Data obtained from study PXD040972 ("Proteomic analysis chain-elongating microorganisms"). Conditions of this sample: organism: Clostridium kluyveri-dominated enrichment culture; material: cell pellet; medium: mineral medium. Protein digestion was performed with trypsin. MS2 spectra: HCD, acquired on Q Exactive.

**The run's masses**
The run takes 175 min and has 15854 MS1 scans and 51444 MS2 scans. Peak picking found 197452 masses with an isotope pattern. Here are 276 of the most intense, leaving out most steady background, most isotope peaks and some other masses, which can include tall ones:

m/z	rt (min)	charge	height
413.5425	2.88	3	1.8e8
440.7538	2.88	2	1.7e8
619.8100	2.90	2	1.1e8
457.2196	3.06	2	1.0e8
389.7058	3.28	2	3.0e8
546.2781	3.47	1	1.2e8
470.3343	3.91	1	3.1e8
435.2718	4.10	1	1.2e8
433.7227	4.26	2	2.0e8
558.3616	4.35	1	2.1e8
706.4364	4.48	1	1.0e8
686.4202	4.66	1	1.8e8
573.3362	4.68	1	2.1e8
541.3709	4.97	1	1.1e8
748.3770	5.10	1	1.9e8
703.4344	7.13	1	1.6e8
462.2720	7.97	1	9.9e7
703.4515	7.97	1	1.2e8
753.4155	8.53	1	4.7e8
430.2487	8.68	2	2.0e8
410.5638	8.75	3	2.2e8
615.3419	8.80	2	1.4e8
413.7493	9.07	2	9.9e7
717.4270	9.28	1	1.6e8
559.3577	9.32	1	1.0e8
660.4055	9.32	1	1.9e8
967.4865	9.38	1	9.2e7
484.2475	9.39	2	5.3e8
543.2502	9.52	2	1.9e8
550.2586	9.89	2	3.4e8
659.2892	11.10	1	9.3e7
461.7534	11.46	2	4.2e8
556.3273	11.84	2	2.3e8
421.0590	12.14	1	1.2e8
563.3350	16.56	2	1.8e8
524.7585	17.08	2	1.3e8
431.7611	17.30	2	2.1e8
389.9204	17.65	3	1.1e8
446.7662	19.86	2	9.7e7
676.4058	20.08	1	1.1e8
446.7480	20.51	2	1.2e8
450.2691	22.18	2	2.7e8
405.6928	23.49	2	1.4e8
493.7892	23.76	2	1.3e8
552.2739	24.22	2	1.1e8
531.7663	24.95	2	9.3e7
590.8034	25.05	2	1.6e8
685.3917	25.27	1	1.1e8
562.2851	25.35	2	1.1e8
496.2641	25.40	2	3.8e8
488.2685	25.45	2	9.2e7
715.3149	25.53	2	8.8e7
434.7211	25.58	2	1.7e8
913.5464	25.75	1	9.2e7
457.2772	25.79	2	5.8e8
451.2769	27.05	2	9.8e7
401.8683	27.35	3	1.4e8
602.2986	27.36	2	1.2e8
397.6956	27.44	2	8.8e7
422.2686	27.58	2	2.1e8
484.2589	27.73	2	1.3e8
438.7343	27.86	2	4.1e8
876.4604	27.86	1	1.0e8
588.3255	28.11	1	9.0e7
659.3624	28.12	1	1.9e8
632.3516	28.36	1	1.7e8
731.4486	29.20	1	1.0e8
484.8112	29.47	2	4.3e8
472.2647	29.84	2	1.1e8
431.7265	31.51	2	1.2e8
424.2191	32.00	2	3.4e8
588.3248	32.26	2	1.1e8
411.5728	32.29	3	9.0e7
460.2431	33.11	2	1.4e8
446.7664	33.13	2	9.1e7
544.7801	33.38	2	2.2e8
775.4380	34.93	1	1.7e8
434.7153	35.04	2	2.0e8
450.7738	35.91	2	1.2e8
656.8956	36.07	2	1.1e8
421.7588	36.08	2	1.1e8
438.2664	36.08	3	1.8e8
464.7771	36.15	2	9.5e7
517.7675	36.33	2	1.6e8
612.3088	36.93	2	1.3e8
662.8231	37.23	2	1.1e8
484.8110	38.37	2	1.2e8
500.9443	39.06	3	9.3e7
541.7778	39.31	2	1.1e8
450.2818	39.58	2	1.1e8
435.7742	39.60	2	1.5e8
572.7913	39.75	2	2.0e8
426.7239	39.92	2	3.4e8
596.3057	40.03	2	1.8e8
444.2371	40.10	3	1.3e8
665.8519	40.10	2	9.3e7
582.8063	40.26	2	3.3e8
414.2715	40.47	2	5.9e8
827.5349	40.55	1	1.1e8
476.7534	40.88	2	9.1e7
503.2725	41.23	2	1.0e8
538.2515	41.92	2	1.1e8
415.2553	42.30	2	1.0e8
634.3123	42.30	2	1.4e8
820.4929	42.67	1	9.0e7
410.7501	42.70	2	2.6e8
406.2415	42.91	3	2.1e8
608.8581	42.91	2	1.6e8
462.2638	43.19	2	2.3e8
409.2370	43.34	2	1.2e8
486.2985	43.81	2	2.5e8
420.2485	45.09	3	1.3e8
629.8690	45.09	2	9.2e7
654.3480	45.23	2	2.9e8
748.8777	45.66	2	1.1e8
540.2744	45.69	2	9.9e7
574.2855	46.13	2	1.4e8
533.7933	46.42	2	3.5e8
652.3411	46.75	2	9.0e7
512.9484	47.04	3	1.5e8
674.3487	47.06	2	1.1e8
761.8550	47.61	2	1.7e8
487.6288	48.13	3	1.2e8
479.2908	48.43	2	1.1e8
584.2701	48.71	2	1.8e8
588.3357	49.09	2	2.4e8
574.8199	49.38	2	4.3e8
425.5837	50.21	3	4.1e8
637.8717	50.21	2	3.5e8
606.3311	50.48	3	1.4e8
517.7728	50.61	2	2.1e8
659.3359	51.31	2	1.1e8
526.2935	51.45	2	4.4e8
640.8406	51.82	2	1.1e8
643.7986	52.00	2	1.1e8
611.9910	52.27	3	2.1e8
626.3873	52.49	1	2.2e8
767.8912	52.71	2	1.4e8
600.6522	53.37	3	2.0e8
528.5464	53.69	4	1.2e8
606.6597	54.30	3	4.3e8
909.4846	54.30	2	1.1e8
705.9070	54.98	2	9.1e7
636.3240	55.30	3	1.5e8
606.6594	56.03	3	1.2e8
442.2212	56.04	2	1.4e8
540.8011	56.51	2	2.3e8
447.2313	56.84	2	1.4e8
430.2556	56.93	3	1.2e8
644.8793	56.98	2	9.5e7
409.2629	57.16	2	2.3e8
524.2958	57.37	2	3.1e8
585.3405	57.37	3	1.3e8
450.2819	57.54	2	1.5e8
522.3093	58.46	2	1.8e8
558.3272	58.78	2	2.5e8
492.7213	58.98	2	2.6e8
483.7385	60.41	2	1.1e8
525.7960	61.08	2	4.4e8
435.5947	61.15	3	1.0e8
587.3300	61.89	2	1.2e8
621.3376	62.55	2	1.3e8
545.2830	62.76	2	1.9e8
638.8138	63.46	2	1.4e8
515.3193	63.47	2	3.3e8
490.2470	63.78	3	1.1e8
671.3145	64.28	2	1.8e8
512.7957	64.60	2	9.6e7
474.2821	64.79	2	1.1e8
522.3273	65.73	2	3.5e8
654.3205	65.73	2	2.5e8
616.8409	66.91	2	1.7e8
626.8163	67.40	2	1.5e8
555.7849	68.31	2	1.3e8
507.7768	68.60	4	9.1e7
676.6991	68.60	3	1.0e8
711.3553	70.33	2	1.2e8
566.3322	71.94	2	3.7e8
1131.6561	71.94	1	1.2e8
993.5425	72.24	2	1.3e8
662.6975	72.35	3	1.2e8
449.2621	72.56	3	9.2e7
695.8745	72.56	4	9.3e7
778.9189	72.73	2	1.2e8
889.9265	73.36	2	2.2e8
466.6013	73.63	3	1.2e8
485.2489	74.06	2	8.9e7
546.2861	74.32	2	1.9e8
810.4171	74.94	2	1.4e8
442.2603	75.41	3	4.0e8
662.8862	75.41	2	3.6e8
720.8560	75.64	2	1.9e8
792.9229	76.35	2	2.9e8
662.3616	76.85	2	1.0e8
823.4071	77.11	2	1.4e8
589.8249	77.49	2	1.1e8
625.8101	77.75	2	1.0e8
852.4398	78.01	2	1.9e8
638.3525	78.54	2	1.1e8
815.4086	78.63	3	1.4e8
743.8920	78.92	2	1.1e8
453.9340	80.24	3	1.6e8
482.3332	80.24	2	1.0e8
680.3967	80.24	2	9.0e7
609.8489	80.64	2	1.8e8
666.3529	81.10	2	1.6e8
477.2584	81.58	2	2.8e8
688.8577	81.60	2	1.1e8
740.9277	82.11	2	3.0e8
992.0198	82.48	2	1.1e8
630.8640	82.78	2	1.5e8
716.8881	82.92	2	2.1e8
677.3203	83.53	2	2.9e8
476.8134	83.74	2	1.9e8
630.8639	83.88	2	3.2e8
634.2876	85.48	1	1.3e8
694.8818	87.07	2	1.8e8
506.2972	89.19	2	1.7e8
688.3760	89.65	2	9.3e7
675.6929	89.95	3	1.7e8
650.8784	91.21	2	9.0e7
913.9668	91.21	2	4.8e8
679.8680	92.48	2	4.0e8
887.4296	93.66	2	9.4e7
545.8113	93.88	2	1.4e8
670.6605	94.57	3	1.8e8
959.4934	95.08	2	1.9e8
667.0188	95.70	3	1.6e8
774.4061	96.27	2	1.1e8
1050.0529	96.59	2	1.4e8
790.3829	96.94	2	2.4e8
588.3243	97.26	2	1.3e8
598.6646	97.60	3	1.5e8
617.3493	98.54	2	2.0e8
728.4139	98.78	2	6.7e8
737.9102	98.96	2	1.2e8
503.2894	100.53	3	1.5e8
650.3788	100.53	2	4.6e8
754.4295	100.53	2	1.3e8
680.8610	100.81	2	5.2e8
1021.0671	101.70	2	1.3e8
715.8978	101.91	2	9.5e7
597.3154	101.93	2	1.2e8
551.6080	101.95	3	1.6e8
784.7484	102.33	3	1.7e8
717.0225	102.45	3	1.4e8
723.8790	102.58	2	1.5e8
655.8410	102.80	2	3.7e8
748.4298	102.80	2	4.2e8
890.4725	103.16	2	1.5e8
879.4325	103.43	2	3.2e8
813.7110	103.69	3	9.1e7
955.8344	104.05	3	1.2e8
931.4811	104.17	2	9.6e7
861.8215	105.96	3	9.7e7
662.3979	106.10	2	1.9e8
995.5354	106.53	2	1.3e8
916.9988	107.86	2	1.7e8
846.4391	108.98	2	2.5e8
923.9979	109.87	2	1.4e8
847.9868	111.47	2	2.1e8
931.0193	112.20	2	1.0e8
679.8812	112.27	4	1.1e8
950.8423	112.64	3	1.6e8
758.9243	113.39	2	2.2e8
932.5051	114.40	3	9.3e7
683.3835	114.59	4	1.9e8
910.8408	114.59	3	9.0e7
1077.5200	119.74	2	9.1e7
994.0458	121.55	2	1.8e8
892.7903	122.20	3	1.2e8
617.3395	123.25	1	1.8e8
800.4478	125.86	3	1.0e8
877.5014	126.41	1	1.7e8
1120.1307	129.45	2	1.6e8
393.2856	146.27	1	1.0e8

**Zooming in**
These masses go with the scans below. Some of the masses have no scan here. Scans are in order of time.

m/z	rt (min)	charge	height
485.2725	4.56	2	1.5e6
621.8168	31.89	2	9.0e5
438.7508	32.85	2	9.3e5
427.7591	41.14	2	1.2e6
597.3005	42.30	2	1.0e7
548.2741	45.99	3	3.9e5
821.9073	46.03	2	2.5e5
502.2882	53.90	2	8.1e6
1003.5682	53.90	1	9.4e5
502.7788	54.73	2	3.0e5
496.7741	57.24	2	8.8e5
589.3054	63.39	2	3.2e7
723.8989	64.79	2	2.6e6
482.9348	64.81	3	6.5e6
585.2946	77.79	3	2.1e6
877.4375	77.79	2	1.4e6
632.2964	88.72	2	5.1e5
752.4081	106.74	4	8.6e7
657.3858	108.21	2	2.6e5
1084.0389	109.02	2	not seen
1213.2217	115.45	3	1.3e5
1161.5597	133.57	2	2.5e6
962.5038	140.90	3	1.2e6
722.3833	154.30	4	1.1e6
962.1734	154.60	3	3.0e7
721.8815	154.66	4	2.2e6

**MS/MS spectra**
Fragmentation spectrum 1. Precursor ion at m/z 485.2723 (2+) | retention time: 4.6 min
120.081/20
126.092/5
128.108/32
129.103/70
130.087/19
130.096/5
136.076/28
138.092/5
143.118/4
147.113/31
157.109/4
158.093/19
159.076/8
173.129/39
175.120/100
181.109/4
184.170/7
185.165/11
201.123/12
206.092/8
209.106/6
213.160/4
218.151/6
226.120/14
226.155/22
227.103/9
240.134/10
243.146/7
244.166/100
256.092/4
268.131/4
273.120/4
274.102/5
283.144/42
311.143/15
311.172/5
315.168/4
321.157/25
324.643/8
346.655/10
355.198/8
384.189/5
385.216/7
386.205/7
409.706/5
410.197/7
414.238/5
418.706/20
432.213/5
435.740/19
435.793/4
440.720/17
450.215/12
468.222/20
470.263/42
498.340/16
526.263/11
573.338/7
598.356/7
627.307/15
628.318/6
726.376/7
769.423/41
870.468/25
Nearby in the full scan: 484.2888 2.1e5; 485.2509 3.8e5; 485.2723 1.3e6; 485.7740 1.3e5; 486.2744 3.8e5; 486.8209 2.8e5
Top candidate: VTGNKPEPK (confident)
Annotation: 129.10 = y1-H2O, 130.09 = y1-NH3, 147.11 = y1, 173.13 = a2, 201.12 = b2, 226.16 = y2-H2O, 240.13 = b3-H2O, 244.17 = y2, 273.12 = int(TGN), 355.20 = y3-H2O, 385.22 = y7 2+, 435.74 = y8 2+, 470.26 = y4, 598.36 = y5, 726.38 = b7, 769.42 = y7, 870.47 = y8

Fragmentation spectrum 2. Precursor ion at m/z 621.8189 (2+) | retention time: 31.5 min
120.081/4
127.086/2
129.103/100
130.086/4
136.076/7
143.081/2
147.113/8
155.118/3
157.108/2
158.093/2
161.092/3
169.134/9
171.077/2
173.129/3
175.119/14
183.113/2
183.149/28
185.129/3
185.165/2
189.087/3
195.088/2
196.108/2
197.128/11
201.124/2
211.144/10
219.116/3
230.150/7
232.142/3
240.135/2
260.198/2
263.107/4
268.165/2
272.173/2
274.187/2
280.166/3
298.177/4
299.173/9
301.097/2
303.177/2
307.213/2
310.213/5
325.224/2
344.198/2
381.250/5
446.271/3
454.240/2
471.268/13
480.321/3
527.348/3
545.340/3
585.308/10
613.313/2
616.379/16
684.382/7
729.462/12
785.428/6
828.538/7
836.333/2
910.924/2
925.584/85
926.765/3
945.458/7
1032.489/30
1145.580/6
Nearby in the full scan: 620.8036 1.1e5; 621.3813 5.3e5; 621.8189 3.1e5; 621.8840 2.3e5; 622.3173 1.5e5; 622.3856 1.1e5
Top candidate: PLSC[Carbamidomethyl]TVNPAAGR (confident)
Annotation: 157.11 = y1-H2O, 158.09 = y1-NH3, 175.12 = y1, 183.15 = a2, 211.14 = b2, 232.14 = y2, 240.14 = int(PAA), 280.17 = b3-H2O, 298.18 = b3, 303.18 = y3, 454.24 = y5-NH3, 471.27 = y5, 585.31 = y6, 684.38 = y7, 785.43 = y8, 945.46 = y9, 1032.49 = y10, 1145.58 = y11

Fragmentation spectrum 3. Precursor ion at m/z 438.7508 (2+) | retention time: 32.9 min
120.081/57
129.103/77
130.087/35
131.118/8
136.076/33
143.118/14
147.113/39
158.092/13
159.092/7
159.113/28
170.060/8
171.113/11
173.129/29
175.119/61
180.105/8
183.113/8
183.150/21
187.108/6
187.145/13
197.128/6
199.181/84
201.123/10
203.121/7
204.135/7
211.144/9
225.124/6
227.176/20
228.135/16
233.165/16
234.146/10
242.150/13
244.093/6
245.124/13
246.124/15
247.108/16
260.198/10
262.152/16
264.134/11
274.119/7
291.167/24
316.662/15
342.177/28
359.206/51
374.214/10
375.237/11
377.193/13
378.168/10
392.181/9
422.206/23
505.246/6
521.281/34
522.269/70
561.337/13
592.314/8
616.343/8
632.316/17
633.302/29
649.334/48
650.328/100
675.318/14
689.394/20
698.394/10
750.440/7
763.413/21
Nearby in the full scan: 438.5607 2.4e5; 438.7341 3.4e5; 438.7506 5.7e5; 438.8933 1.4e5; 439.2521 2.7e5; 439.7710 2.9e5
Top candidate: LLQYPSR (confident)
Annotation: 136.08 = imm Y, 158.09 = y1-NH3, 175.12 = y1, 199.18 = a2, 227.18 = b2, 242.15 = int(LQ), 245.12 = y2-NH3, 262.15 = y2, 316.66 = y5-H2O 2+, 342.18 = y3-NH3, 359.21 = y3, 505.25 = y4-NH3, 522.27 = y4, 632.32 = y5-H2O, 633.30 = y5-NH3, 650.33 = y5, 763.41 = y6

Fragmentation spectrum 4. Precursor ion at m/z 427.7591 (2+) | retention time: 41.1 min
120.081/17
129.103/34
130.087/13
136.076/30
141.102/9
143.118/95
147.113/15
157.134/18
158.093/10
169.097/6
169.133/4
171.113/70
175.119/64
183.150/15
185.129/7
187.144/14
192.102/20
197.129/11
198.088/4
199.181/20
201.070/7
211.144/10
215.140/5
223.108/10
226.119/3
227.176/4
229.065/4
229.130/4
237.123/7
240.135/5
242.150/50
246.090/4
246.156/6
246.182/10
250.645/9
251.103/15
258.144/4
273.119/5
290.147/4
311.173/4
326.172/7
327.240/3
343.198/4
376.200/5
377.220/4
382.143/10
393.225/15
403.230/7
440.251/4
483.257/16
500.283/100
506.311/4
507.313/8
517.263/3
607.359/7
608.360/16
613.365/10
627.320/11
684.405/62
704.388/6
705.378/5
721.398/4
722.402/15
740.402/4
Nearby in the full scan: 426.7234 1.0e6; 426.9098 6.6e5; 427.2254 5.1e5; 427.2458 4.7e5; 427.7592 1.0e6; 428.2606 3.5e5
Top candidate: AVAIPLDR (confident)
Annotation: 143.12 = a2, 157.13 = int(AI-CO), 158.09 = y1-NH3, 171.11 = b2, 175.12 = y1, 183.15 = int(IP-CO), 185.13 = int(AI), 211.14 = int(IP), 242.15 = b3, 250.65 = y4 2+, 273.12 = y2-NH3, 290.15 = y2, 326.17 = int(PLD), 403.23 = y3, 483.26 = y4-NH3, 500.28 = y4, 613.37 = y5, 684.41 = y6

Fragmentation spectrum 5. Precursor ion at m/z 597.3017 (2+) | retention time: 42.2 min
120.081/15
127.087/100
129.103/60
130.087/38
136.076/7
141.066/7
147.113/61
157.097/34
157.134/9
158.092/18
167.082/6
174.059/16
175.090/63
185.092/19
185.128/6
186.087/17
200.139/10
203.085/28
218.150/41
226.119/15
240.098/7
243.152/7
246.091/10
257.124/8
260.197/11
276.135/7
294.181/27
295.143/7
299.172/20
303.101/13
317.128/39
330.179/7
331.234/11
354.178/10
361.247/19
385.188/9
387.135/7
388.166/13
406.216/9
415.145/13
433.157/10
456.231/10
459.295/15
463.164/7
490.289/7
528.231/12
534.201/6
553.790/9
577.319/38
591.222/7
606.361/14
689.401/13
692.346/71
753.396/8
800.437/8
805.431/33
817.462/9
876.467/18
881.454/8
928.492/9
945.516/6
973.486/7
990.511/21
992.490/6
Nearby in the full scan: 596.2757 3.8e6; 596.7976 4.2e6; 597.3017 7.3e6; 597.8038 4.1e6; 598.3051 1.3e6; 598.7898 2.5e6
Top candidate: SPQQM[Oxidation]FGAIAK (confident)
Annotation: 120.08 = imm F, 129.10 = y1-H2O, 130.09 = y1-NH3, 147.11 = y1, 157.10 = a2, 167.08 = b2-H2O, 185.09 = b2, 200.14 = y2-H2O, 218.15 = y2, 276.14 = int(FGA), 295.14 = b3-H2O, 331.23 = y3, 354.18 = int(PQQ), 459.30 = y5, 553.79 = y10 2+, 606.36 = y6, 689.40 = y7-CH4SO, 753.40 = y7, 817.46 = y8-CH4SO, 881.45 = y8, 945.52 = y9-CH4SO, 992.49 = y9-NH3

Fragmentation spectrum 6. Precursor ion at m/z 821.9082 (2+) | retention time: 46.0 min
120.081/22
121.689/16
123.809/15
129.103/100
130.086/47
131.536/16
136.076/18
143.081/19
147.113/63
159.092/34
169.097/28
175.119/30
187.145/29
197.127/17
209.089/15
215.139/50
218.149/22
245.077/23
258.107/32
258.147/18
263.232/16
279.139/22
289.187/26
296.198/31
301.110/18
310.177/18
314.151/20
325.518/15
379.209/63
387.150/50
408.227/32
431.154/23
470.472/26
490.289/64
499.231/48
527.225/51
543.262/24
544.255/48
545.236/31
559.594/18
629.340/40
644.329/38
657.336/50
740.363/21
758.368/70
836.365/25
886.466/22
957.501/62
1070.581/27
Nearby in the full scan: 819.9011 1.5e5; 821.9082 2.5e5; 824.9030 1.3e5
Top candidate: AADEWIAKNPEEAAK (confident)
Annotation: 129.10 = y1-H2O, 130.09 = y1-NH3, 143.08 = b2, 147.11 = y1, 159.09 = imm W, 218.15 = y2, 258.11 = b3, 289.19 = y3, 387.15 = b4, 431.15 = int(DEW), 644.33 = y6, 740.36 = y7-H2O, 758.37 = y7, 886.47 = y8, 957.50 = y9, 1070.58 = y10

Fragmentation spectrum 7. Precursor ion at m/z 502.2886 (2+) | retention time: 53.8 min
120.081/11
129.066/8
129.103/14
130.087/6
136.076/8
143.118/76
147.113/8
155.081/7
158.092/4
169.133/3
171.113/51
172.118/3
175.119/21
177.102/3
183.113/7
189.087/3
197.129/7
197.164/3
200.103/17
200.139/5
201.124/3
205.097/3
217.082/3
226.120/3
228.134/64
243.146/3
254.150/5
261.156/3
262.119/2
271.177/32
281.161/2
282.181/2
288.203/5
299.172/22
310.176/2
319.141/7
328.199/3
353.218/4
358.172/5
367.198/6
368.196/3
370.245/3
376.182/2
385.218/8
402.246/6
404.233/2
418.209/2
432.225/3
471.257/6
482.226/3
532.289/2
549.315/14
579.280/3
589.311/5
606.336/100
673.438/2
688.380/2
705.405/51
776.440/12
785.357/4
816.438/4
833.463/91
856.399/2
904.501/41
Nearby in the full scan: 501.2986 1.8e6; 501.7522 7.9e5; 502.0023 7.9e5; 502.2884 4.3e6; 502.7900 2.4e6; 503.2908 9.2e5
Top candidate: VAGAVGFNLR (confident)
Annotation: 120.08 = imm F, 129.07 = int(AG), 143.12 = a2, 158.09 = y1-NH3, 171.11 = b2, 172.12 = b2 isotope, 175.12 = y1, 177.10 = int(GF-CO), 200.10 = int(AGA), 200.14 = a3, 205.10 = int(GF), 228.13 = b3, 262.12 = int(FN), 271.18 = y2-NH3, 281.16 = b4-H2O, 288.20 = y2, 299.17 = b4, 319.14 = int(GFN), 385.22 = y3-NH3, 402.25 = y3, 418.21 = int(VGFN), 432.23 = int(GFNL), 532.29 = y4-NH3, 549.32 = y4, 589.31 = y5-NH3, 606.34 = y5, 688.38 = y6-NH3, 705.41 = y6, 776.44 = y7, 816.44 = y8-NH3, 833.46 = y8, 904.50 = y9

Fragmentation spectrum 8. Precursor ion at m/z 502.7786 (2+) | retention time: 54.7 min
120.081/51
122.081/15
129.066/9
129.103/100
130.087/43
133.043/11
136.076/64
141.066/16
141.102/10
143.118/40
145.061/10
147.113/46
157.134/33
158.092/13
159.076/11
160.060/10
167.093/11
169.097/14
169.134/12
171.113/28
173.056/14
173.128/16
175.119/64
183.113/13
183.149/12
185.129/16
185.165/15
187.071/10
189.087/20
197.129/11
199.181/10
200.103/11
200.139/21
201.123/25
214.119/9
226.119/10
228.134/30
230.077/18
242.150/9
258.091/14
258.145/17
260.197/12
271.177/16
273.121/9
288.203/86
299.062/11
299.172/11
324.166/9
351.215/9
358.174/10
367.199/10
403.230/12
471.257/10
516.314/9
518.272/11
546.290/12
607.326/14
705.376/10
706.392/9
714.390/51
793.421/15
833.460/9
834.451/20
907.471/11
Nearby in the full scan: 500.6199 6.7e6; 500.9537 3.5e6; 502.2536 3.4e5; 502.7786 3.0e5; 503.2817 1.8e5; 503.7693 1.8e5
Compared with scan 7, this peptide measures about 0.98 Da heavier. Recurring here: scan 7's b2, b3, b4, y1 and y2. Moved by the same mass: scan 7's y3 to 403.23, y5 to 607.33, y6 to 706.39, y8 to 834.45.
Top candidate: VAGAVGFN[Deamidated]LR (confident)
Annotation: 120.08 = imm F, 143.12 = a2, 158.09 = y1-NH3, 171.11 = b2, 175.12 = y1, 200.10 = int(AGA), 200.14 = a3, 228.13 = b3, 271.18 = y2-NH3, 288.20 = y2, 299.17 = b4, 403.23 = y3, 607.33 = y5, 706.39 = y6, 834.45 = y8

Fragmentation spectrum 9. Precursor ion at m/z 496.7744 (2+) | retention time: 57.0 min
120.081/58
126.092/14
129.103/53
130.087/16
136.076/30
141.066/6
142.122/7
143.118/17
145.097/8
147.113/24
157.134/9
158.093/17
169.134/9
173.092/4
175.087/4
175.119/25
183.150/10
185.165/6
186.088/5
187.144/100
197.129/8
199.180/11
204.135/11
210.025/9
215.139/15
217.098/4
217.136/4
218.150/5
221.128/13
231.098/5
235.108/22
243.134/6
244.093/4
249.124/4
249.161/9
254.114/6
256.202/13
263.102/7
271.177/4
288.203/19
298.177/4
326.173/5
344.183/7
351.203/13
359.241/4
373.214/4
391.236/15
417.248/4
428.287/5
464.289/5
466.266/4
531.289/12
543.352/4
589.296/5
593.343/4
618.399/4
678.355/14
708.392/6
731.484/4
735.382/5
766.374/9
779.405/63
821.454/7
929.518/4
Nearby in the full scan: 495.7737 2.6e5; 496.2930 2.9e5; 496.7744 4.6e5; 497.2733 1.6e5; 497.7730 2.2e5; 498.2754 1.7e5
Top candidate: NATEIIFGK (leaning)
Annotation: 120.08 = imm F, 129.10 = y1-H2O, 130.09 = y1-NH3, 147.11 = y1, 158.09 = a2, 186.09 = b2, 204.14 = y2, 351.20 = y3, 464.29 = y4

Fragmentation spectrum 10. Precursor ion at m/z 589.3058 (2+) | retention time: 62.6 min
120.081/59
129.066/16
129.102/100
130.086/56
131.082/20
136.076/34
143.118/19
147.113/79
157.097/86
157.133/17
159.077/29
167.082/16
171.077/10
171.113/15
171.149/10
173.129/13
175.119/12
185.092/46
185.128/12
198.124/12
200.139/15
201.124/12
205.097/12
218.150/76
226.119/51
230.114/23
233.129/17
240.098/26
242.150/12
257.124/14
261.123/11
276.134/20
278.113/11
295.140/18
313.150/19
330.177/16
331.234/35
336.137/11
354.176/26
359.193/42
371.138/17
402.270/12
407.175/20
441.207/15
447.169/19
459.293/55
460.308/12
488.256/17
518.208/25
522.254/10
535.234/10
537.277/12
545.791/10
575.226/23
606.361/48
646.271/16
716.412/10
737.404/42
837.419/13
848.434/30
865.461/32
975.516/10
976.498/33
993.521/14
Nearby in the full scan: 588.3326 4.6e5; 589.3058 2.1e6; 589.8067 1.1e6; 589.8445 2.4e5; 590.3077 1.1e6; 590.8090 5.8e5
Against scan 5, this peptide measures about 15.99 Da lighter. Shared peaks include that scan's b2, y1, y2, y3, y5 and y6. Moved by the same mass, divided by the ion's charge: that scan's y7 to 737.40, y8 to 865.46, y10 2+ to 545.79.
Top candidate: SPQQMFGAIAK (confident)
Annotation: 120.08 = imm F, 129.07 = int(GA), 129.10 = y1-H2O, 130.09 = y1-NH3, 147.11 = y1, 157.10 = a2, 157.13 = int(AI-CO), 167.08 = b2-H2O, 185.09 = b2, 185.13 = int(AI), 198.12 = int(PQ-CO), 200.14 = y2-H2O, 201.12 = y2-NH3, 205.10 = int(FG), 218.15 = y2, 226.12 = int(PQ), 242.15 = int(GAI), 257.12 = int(QQ), 276.13 = int(FGA), 295.14 = b3-H2O, 313.15 = b3, 331.23 = y3, 336.14 = int(MFG), 354.18 = int(PQQ), 402.27 = y4, 407.18 = int(QMF), 441.21 = b4, 459.29 = y5, 535.23 = int(QQMF), 537.28 = y10-NH3 2+, 545.79 = y10 2+, 606.36 = y6, 737.40 = y7, 848.43 = y8-NH3, 865.46 = y8, 976.50 = y9-NH3, 993.52 = y9

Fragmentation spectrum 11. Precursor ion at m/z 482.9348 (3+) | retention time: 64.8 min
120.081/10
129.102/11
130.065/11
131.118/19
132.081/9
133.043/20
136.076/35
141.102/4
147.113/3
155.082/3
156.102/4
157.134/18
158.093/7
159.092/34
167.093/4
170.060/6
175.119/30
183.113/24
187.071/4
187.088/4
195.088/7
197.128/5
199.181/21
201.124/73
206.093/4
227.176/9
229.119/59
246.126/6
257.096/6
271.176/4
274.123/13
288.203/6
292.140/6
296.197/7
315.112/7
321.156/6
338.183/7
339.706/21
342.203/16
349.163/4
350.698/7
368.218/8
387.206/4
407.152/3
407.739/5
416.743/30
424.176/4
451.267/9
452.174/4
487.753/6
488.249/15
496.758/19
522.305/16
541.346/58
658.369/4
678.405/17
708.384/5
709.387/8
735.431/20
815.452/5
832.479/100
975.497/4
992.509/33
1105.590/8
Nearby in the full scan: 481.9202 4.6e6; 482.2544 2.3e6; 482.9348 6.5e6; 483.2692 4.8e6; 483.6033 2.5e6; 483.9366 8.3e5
Top candidate: IDIIC[Carbamidomethyl]PGHGPVLR (confident)
Annotation: 133.04 = imm C(cam), 155.08 = int(PG), 158.09 = y1-NH3, 167.09 = int(GH-CO), 175.12 = y1, 195.09 = int(GH), 197.13 = int(PV), 199.18 = int(II-CO), 201.12 = a2, 227.18 = int(II), 229.12 = b2, 246.13 = int(IC[Carbamidomethyl]-CO), 271.18 = y5 2+, 274.12 = int(IC[Carbamidomethyl]), 288.20 = y2, 292.14 = int(PGH), 315.11 = int(C[Carbamidomethyl]PG), 339.71 = y6 2+, 342.20 = b3, 349.16 = int(PGHG), 368.22 = y7 2+, 387.21 = int(IIC[Carbamidomethyl]), 416.74 = y8 2+, 452.17 = int(C[Carbamidomethyl]PGH), 488.25 = y9-NH3 2+, 496.76 = y9 2+, 541.35 = y5, 678.41 = y6, 735.43 = y7, 815.45 = y8-NH3, 832.48 = y8, 992.51 = y9, 1105.59 = y10

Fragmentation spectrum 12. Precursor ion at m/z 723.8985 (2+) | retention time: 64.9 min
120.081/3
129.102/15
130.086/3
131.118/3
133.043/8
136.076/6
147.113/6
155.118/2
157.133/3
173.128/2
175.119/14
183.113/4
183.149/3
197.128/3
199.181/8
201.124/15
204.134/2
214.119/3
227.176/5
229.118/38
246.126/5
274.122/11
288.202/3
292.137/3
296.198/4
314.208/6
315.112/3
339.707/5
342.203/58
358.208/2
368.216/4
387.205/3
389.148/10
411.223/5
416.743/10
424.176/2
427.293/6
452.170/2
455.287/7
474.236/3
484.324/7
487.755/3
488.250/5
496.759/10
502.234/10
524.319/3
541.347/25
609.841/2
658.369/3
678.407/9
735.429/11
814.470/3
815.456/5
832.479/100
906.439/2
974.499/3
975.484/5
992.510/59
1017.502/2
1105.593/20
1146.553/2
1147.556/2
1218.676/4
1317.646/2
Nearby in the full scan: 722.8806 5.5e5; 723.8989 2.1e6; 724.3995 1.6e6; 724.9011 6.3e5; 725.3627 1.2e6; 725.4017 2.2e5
The same neutral mass as scan 11, in a different charge state and at about the same time. The peaks in common include that scan's y6 2+, y7, y7 2+, y8, y8 2+, y9, y9 2+ and y10.
Top candidate: IDIIC[Carbamidomethyl]PGHGPVLR (confident)
Annotation: 133.04 = imm C(cam), 175.12 = y1, 197.13 = int(PV), 199.18 = int(II-CO), 201.12 = a2, 227.18 = int(II), 229.12 = b2, 246.13 = int(IC[Carbamidomethyl]-CO), 274.12 = int(IC[Carbamidomethyl]), 288.20 = y2, 314.21 = a3, 315.11 = int(C[Carbamidomethyl]PG), 339.71 = y6 2+, 342.20 = b3, 368.22 = y7 2+, 387.21 = int(IIC[Carbamidomethyl]), 416.74 = y8 2+, 427.29 = a4, 452.17 = int(C[Carbamidomethyl]PGH), 455.29 = b4, 484.32 = y4, 488.25 = y9-NH3 2+, 496.76 = y9 2+, 502.23 = int(DIIC[Carbamidomethyl]), 524.32 = y5-NH3, 541.35 = y5, 609.84 = y11 2+, 678.41 = y6, 735.43 = y7, 815.46 = y8-NH3, 832.48 = y8, 975.48 = y9-NH3, 992.51 = y9, 1105.59 = y10, 1218.68 = y11

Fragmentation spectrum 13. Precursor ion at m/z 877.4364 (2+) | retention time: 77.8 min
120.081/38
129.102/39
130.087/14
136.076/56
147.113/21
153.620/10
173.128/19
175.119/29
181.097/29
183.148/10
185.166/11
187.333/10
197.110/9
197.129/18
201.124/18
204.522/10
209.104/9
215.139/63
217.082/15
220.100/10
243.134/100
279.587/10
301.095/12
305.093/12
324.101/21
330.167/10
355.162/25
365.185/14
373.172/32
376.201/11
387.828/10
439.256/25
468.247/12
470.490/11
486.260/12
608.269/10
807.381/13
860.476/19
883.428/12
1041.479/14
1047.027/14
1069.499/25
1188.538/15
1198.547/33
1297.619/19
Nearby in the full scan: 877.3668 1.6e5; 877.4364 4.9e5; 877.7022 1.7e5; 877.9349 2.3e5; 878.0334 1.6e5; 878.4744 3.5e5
Top candidate: LEITVEADKFNESMK (confident)
Annotation: 120.08 = imm F, 129.10 = y1-H2O, 130.09 = y1-NH3, 147.11 = y1, 173.13 = int(TV-CO), 201.12 = int(TV), 215.14 = a2, 217.08 = int(ES), 243.13 = b2, 330.17 = int(TVE), 365.19 = y3, 439.26 = b4-H2O, 608.27 = y5, 883.43 = y7, 1069.50 = y9, 1198.55 = y10, 1297.62 = y11

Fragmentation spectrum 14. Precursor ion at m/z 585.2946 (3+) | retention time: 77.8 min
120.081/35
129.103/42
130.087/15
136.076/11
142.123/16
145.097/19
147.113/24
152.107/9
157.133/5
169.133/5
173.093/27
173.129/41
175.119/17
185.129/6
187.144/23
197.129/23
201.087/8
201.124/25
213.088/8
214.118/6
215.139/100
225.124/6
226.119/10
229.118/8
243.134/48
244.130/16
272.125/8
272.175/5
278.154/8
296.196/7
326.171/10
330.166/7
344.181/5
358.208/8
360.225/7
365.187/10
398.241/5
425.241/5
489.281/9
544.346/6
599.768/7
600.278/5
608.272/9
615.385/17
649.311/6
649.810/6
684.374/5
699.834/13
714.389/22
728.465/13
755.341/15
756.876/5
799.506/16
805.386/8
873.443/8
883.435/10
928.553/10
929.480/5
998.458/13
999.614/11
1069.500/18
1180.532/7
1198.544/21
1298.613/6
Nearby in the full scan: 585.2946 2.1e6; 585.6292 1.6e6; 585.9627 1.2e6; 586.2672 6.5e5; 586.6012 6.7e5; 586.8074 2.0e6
The same neutral mass as scan 13, at another charge and at about the same time. Recurring here: that scan's b2, y1, y3, y5, y7, y9 and y10.
Top candidate: LEITVEADKFNESMK (confident)
Annotation: 120.08 = imm F, 129.10 = y1-H2O, 130.09 = y1-NH3, 147.11 = y1, 173.09 = int(EA-CO), 173.13 = int(TV-CO), 201.09 = int(EA), 201.12 = int(TV), 215.14 = a2, 225.12 = b2-H2O, 229.12 = int(VE), 243.13 = b2, 244.13 = int(DK), 278.15 = y2, 326.17 = int(EIT-H2O), 330.17 = int(TVE), 344.18 = int(EIT), 365.19 = y3, 608.27 = y5, 649.31 = y11 2+, 649.81 = y11 2+ isotope, 699.83 = y12 2+, 755.34 = y6, 883.44 = y7, 998.46 = y8, 1069.50 = y9, 1180.53 = y10-H2O, 1198.54 = y10

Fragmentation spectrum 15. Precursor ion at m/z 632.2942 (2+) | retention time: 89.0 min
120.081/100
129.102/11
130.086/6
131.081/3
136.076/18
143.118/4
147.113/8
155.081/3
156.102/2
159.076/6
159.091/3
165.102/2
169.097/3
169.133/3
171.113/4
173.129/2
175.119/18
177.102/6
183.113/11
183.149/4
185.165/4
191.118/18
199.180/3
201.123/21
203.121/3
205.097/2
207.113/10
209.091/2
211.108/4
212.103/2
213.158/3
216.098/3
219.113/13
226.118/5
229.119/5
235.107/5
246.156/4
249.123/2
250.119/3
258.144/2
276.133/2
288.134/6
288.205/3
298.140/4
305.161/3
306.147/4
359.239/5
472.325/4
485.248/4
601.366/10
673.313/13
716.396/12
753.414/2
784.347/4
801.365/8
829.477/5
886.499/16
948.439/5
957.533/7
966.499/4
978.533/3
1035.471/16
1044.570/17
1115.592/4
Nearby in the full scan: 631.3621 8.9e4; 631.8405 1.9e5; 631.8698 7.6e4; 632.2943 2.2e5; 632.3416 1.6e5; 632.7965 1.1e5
Top candidate: EVSFQGMYFR (fairly confident)
Annotation: 120.08 = imm F, 136.08 = imm Y, 175.12 = y1, 201.12 = a2, 207.11 = int(SF-CO), 211.11 = b2-H2O, 229.12 = b2, 235.11 = int(SF), 276.13 = int(FQ), 298.14 = b3-H2O, 305.16 = y2-NH3, 485.25 = y3, 673.31 = y5, 784.35 = y6-NH3, 801.37 = y6, 948.44 = y7, 1035.47 = y8

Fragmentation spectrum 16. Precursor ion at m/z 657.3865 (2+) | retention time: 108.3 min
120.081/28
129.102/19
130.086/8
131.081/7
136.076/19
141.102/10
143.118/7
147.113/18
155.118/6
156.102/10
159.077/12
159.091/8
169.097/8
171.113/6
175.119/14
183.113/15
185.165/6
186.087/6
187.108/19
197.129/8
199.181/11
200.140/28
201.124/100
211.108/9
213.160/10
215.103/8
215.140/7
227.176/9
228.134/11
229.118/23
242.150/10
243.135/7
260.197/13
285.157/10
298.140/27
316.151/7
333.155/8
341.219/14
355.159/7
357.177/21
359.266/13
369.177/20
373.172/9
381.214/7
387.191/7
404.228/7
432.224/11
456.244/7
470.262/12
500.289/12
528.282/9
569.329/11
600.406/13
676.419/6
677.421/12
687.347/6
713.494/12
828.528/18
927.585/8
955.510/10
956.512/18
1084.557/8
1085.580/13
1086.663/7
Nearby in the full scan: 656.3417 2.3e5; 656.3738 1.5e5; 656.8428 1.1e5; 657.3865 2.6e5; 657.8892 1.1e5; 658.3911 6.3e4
Top candidate: DISAVDLGAIVIK (confident)
Annotation: 129.10 = y1-H2O, 130.09 = y1-NH3, 147.11 = y1, 201.12 = a2, 211.11 = b2-H2O, 229.12 = b2, 242.15 = int(LGA), 260.20 = y2, 298.14 = b3-H2O, 316.15 = b3, 341.22 = int(GAIV), 357.18 = int(DLGA), 359.27 = y3, 369.18 = b4-H2O, 373.17 = int(SAVD), 387.19 = b4, 600.41 = y6, 713.49 = y7, 828.53 = y8, 927.59 = y9, 955.51 = b10

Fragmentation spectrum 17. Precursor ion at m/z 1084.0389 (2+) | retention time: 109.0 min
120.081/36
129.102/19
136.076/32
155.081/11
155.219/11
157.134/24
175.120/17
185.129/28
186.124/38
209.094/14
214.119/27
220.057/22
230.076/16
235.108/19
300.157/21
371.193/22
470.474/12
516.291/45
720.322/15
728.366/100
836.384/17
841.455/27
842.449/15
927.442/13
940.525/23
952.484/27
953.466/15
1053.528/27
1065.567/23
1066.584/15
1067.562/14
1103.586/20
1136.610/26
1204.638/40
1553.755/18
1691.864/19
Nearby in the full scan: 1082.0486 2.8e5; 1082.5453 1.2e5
Top candidate: ALADIEGYETYVIPDNIGGR with an M+1 precursor (confident)
Annotation: 136.08 = imm Y, 157.13 = a2, 175.12 = y1, 185.13 = b2, 230.08 = int(DN), 300.16 = int(LAD), 371.19 = b4, 516.29 = y5, 728.37 = y7, 841.46 = y8, 940.53 = y9, 1103.59 = y10, 1204.64 = y11, 1553.76 = y14

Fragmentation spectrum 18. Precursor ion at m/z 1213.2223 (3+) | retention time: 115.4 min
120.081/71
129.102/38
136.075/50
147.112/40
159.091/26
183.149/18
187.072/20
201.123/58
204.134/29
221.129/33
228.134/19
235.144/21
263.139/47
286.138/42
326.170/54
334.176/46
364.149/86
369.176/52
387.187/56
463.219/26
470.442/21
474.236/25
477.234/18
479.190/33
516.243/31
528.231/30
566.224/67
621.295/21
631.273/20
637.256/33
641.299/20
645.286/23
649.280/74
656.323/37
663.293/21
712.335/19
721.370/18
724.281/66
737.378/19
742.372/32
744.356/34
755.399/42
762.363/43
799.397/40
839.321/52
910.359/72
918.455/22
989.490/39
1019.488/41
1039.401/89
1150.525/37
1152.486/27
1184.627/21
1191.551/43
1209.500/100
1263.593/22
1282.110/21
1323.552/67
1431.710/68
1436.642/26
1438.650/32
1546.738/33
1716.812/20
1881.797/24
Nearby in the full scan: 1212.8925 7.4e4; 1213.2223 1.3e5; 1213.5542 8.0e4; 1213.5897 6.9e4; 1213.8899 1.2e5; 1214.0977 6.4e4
Top candidate: ADVTFDLPIDSDKVYASDFTLNGIEADSASC[Carbamidomethyl]DGK with an M+1 precursor (confident)
Annotation: 120.08 = imm F, 129.10 = y1-H2O, 136.08 = imm Y, 147.11 = y1, 187.07 = b2, 201.12 = int(VT), 204.13 = y2, 228.13 = int(LN), 235.14 = int(VY-CO), 263.14 = int(VY), 286.14 = b3, 326.17 = int(DLP), 334.18 = int(VYA), 364.15 = int(TFD), 369.18 = b4-H2O, 387.19 = b4, 463.22 = int(DVTF), 477.23 = int(TFDL), 479.19 = y4, 516.24 = b5-H2O, 528.23 = int(PIDSD), 566.22 = y5, 631.27 = b6-H2O, 637.26 = y6, 649.28 = b6, 656.32 = int(PIDSDK), 724.28 = y7, 744.36 = b7-H2O, 762.36 = b7, 839.32 = y8, 910.36 = y9, 1039.40 = y10, 1152.49 = y11, 1209.50 = y12, 1323.55 = y13, 1436.64 = y14, 1716.81 = y32-H2O 2+

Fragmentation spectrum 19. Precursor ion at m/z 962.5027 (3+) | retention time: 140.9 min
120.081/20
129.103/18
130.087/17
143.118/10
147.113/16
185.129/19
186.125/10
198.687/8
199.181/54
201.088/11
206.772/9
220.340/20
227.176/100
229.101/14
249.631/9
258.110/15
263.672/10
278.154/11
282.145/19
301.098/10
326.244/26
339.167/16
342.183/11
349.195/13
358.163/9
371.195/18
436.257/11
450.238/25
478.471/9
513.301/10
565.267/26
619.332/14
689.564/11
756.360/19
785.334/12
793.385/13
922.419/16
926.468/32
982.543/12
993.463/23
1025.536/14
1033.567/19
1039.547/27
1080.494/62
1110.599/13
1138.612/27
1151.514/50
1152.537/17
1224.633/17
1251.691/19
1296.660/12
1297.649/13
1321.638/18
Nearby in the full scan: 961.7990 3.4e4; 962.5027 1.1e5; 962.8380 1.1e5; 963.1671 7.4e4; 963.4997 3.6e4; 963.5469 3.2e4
Top candidate: ILVPMIN[Deamidated]EAVGILAEGIASAEDIDTAMK (fairly confident)
Annotation: 129.10 = y1-H2O, 130.09 = y1-NH3, 147.11 = y1, 185.13 = int(LA), 199.18 = a2, 201.09 = int(EA), 227.18 = b2, 229.10 = int(PM), 258.11 = int(AEG), 278.15 = y2, 326.24 = b3, 342.18 = int(PMI), 349.20 = y3, 358.16 = int(IN[Deamidated]E), 371.20 = int(LAEG), 450.24 = y4, 565.27 = y5, 793.39 = y7, 922.42 = y8, 982.54 = b9, 993.46 = y9, 1080.49 = y10, 1138.61 = b11, 1151.51 = y11, 1251.69 = b12, 1321.64 = y13

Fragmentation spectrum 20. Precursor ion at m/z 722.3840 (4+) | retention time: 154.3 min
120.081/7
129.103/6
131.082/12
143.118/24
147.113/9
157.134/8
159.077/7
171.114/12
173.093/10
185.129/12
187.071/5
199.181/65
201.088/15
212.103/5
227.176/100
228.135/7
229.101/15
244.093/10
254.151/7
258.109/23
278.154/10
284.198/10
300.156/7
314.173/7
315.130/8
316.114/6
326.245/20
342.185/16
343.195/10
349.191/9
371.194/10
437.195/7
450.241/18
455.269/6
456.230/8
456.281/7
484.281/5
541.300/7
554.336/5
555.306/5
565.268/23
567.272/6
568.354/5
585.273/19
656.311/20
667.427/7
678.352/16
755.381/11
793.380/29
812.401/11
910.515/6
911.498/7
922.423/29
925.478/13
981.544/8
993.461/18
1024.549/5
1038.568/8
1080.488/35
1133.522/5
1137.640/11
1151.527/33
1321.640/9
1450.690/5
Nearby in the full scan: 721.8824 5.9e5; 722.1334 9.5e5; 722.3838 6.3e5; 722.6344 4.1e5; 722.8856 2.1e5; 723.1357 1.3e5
Top candidate: ILVPMINEAVGILAEGIASAEDIDTAMK with an M+2 precursor (confident)
Annotation: 129.10 = y1-H2O, 131.08 = int(AS-CO), 143.12 = int(AV-CO), 147.11 = y1, 157.13 = int(LA-CO), 159.08 = int(AS), 171.11 = int(AV), 173.09 = int(TA), 185.13 = int(LA), 187.07 = int(EG), 199.18 = a2, 201.09 = int(EA), 227.18 = b2, 228.14 = int(IN), 229.10 = int(PM), 244.09 = int(NE), 258.11 = int(AEG), 278.15 = y2, 284.20 = int(GIL), 300.16 = int(EAV), 314.17 = int(LAE), 315.13 = int(NEA), 316.11 = int(AED), 326.25 = b3, 342.19 = int(PMI), 349.19 = y3, 371.19 = int(LAEG), 450.24 = y4, 456.23 = int(PMIN), 554.34 = b5, 565.27 = y5, 585.27 = int(PMINE), 656.31 = int(PMINEA), 667.43 = b6, 678.35 = y6, 793.38 = y7, 910.52 = b8, 922.42 = y8, 981.54 = b9, 993.46 = y9, 1080.49 = y10, 1133.52 = y11-H2O, 1137.64 = b11, 1151.53 = y11, 1321.64 = y13, 1450.69 = y14

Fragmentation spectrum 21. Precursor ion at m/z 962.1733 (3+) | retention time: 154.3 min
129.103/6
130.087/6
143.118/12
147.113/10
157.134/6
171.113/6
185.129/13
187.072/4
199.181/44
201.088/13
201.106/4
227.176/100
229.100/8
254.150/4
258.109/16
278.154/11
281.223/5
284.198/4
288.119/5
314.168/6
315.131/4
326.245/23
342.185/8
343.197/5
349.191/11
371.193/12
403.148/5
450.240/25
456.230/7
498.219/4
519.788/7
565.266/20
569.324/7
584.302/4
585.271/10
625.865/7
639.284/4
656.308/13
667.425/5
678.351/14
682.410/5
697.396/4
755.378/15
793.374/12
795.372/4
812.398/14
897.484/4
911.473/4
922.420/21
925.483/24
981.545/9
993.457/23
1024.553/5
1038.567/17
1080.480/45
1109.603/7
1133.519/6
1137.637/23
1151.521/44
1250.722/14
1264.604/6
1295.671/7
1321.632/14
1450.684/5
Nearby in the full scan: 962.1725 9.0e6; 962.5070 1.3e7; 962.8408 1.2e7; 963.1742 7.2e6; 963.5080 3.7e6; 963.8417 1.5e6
Compared with scan 19, this peptide measures about 0.99 Da lighter. Shared peaks include scan 19's y3, y4, y5, y7, y8, y9, y11 and y13. Moved by the same mass: scan 19's b9 to 981.55, b11 to 1137.64, b12 to 1250.72.
Top candidate: ILVPMINEAVGILAEGIASAEDIDTAMK (fairly confident)
Annotation: 129.10 = y1-H2O, 130.09 = y1-NH3, 143.12 = int(AV-CO), 147.11 = y1, 157.13 = int(LA-CO), 171.11 = int(AV), 185.13 = int(LA), 187.07 = int(EG), 199.18 = a2, 201.09 = int(EA), 201.11 = int(PM-CO), 227.18 = b2, 229.10 = int(PM), 258.11 = int(AEG), 278.15 = y2, 284.20 = int(GIL), 288.12 = int(SAE), 315.13 = int(NEA), 326.25 = b3, 342.19 = int(PMI), 343.20 = int(IASA), 349.19 = y3, 371.19 = int(LAEG), 403.15 = int(SAED), 450.24 = y4, 456.23 = int(PMIN), 565.27 = y5, 585.27 = int(PMINE), 656.31 = int(PMINEA), 667.43 = b6, 678.35 = y6, 793.37 = y7, 922.42 = y8, 981.55 = b9, 993.46 = y9, 1133.52 = y11-H2O, 1137.64 = b11, 1151.52 = y11, 1250.72 = b12, 1264.60 = y12, 1321.63 = y13, 1450.68 = y14

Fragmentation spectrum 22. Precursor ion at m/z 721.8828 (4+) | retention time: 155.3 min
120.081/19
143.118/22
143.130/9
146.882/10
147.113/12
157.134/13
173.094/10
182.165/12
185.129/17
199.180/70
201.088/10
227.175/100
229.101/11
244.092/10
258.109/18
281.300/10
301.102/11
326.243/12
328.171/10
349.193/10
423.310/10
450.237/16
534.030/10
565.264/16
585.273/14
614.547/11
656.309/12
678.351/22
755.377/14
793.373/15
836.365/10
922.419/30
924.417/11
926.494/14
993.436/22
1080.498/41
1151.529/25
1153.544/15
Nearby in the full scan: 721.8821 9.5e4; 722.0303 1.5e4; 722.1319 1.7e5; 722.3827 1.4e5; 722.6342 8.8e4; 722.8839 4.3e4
Same neutral mass as scan 21, in a different charge state. The peaks in common include that scan's y3, y4, y5, y6, y7, y8, y9 and y11.
Top candidate: ILVPMINEAVGILAEGIASAEDIDTAMK (fairly confident)
Annotation: 147.11 = y1, 157.13 = int(LA-CO), 173.09 = int(TA), 185.13 = int(LA), 199.18 = a2, 201.09 = int(EA), 227.18 = b2, 229.10 = int(PM), 244.09 = int(NE), 258.11 = int(AEG), 326.24 = b3, 328.17 = int(VPM), 349.19 = y3, 450.24 = y4, 565.26 = y5, 585.27 = int(PMINE), 656.31 = int(PMINEA), 678.35 = y6, 793.37 = y7, 922.42 = y8, 993.44 = y9, 1080.50 = y10, 1151.53 = y11

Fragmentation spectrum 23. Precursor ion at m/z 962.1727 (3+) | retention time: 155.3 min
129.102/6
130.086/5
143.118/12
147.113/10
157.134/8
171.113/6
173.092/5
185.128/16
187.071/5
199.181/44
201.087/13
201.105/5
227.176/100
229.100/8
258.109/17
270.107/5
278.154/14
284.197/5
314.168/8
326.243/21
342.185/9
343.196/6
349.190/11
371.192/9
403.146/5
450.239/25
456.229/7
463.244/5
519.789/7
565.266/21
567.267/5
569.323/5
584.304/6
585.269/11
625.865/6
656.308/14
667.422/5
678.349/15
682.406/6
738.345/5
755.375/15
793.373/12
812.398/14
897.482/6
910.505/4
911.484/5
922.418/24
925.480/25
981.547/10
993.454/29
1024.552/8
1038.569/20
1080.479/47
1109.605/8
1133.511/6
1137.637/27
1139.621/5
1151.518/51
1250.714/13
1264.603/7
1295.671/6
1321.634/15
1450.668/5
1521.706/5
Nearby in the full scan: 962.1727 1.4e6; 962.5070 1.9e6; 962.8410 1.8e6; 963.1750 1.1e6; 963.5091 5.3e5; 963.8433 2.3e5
Same precursor as scan 21. The peaks in common include scan 21's y6, y7, y8, y9, y11, y12, y13 and y14.
Top candidate: ILVPMINEAVGILAEGIASAEDIDTAMK (confident)
Annotation: 129.10 = y1-H2O, 130.09 = y1-NH3, 143.12 = int(AV-CO), 147.11 = y1, 157.13 = int(LA-CO), 171.11 = int(AV), 173.09 = int(TA), 185.13 = int(LA), 187.07 = int(EG), 199.18 = a2, 201.09 = int(EA), 201.11 = int(PM-CO), 227.18 = b2, 229.10 = int(PM), 258.11 = int(AEG), 278.15 = y2, 284.20 = int(GIL), 314.17 = int(LAE), 326.24 = b3, 342.19 = int(PMI), 343.20 = int(IASA), 349.19 = y3, 371.19 = int(LAEG), 403.15 = int(SAED), 450.24 = y4, 456.23 = int(PMIN), 565.27 = y5, 567.27 = y11-H2O 2+, 585.27 = int(PMINE), 656.31 = int(PMINEA), 667.42 = b6, 678.35 = y6, 793.37 = y7, 910.51 = b8, 922.42 = y8, 981.55 = b9, 993.45 = y9, 1080.48 = y10, 1133.51 = y11-H2O, 1137.64 = b11, 1151.52 = y11, 1250.71 = b12, 1264.60 = y12, 1321.63 = y13, 1450.67 = y14, 1521.71 = y15

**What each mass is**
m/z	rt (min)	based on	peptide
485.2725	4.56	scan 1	VTGNKPEPK
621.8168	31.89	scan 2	PLSC[Carbamidomethyl]TVNPAAGR
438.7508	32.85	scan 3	LLQYPSR
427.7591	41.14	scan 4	AVAIPLDR
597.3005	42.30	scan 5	SPQQM[Oxidation]FGAIAK
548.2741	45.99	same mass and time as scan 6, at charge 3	AADEWIAKNPEEAAK
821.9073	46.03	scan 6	AADEWIAKNPEEAAK
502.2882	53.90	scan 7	VAGAVGFNLR
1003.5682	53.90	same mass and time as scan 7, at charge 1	VAGAVGFNLR
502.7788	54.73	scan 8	VAGAVGFN[Deamidated]LR
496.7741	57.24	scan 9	NATEIIFGK (uncertain)
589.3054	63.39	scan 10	SPQQMFGAIAK
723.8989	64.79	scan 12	IDIIC[Carbamidomethyl]PGHGPVLR
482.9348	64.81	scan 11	IDIIC[Carbamidomethyl]PGHGPVLR
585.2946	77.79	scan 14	LEITVEADKFNESMK
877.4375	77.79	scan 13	LEITVEADKFNESMK
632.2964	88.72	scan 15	EVSFQGMYFR
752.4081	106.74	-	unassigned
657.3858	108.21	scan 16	DISAVDLGAIVIK
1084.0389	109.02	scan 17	ALADIEGYETYVIPDNIGGR with an M+1 precursor
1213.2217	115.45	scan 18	ADVTFDLPIDSDKVYASDFTLNGIEADSASC[Carbamidomethyl]DGK with an M+1 precursor
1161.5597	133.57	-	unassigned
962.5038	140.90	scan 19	ILVPMIN[Deamidated]EAVGILAEGIASAEDIDTAMK
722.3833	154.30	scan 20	ILVPMINEAVGILAEGIASAEDIDTAMK with an M+2 precursor
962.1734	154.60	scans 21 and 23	ILVPMINEAVGILAEGIASAEDIDTAMK
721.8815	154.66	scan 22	ILVPMINEAVGILAEGIASAEDIDTAMK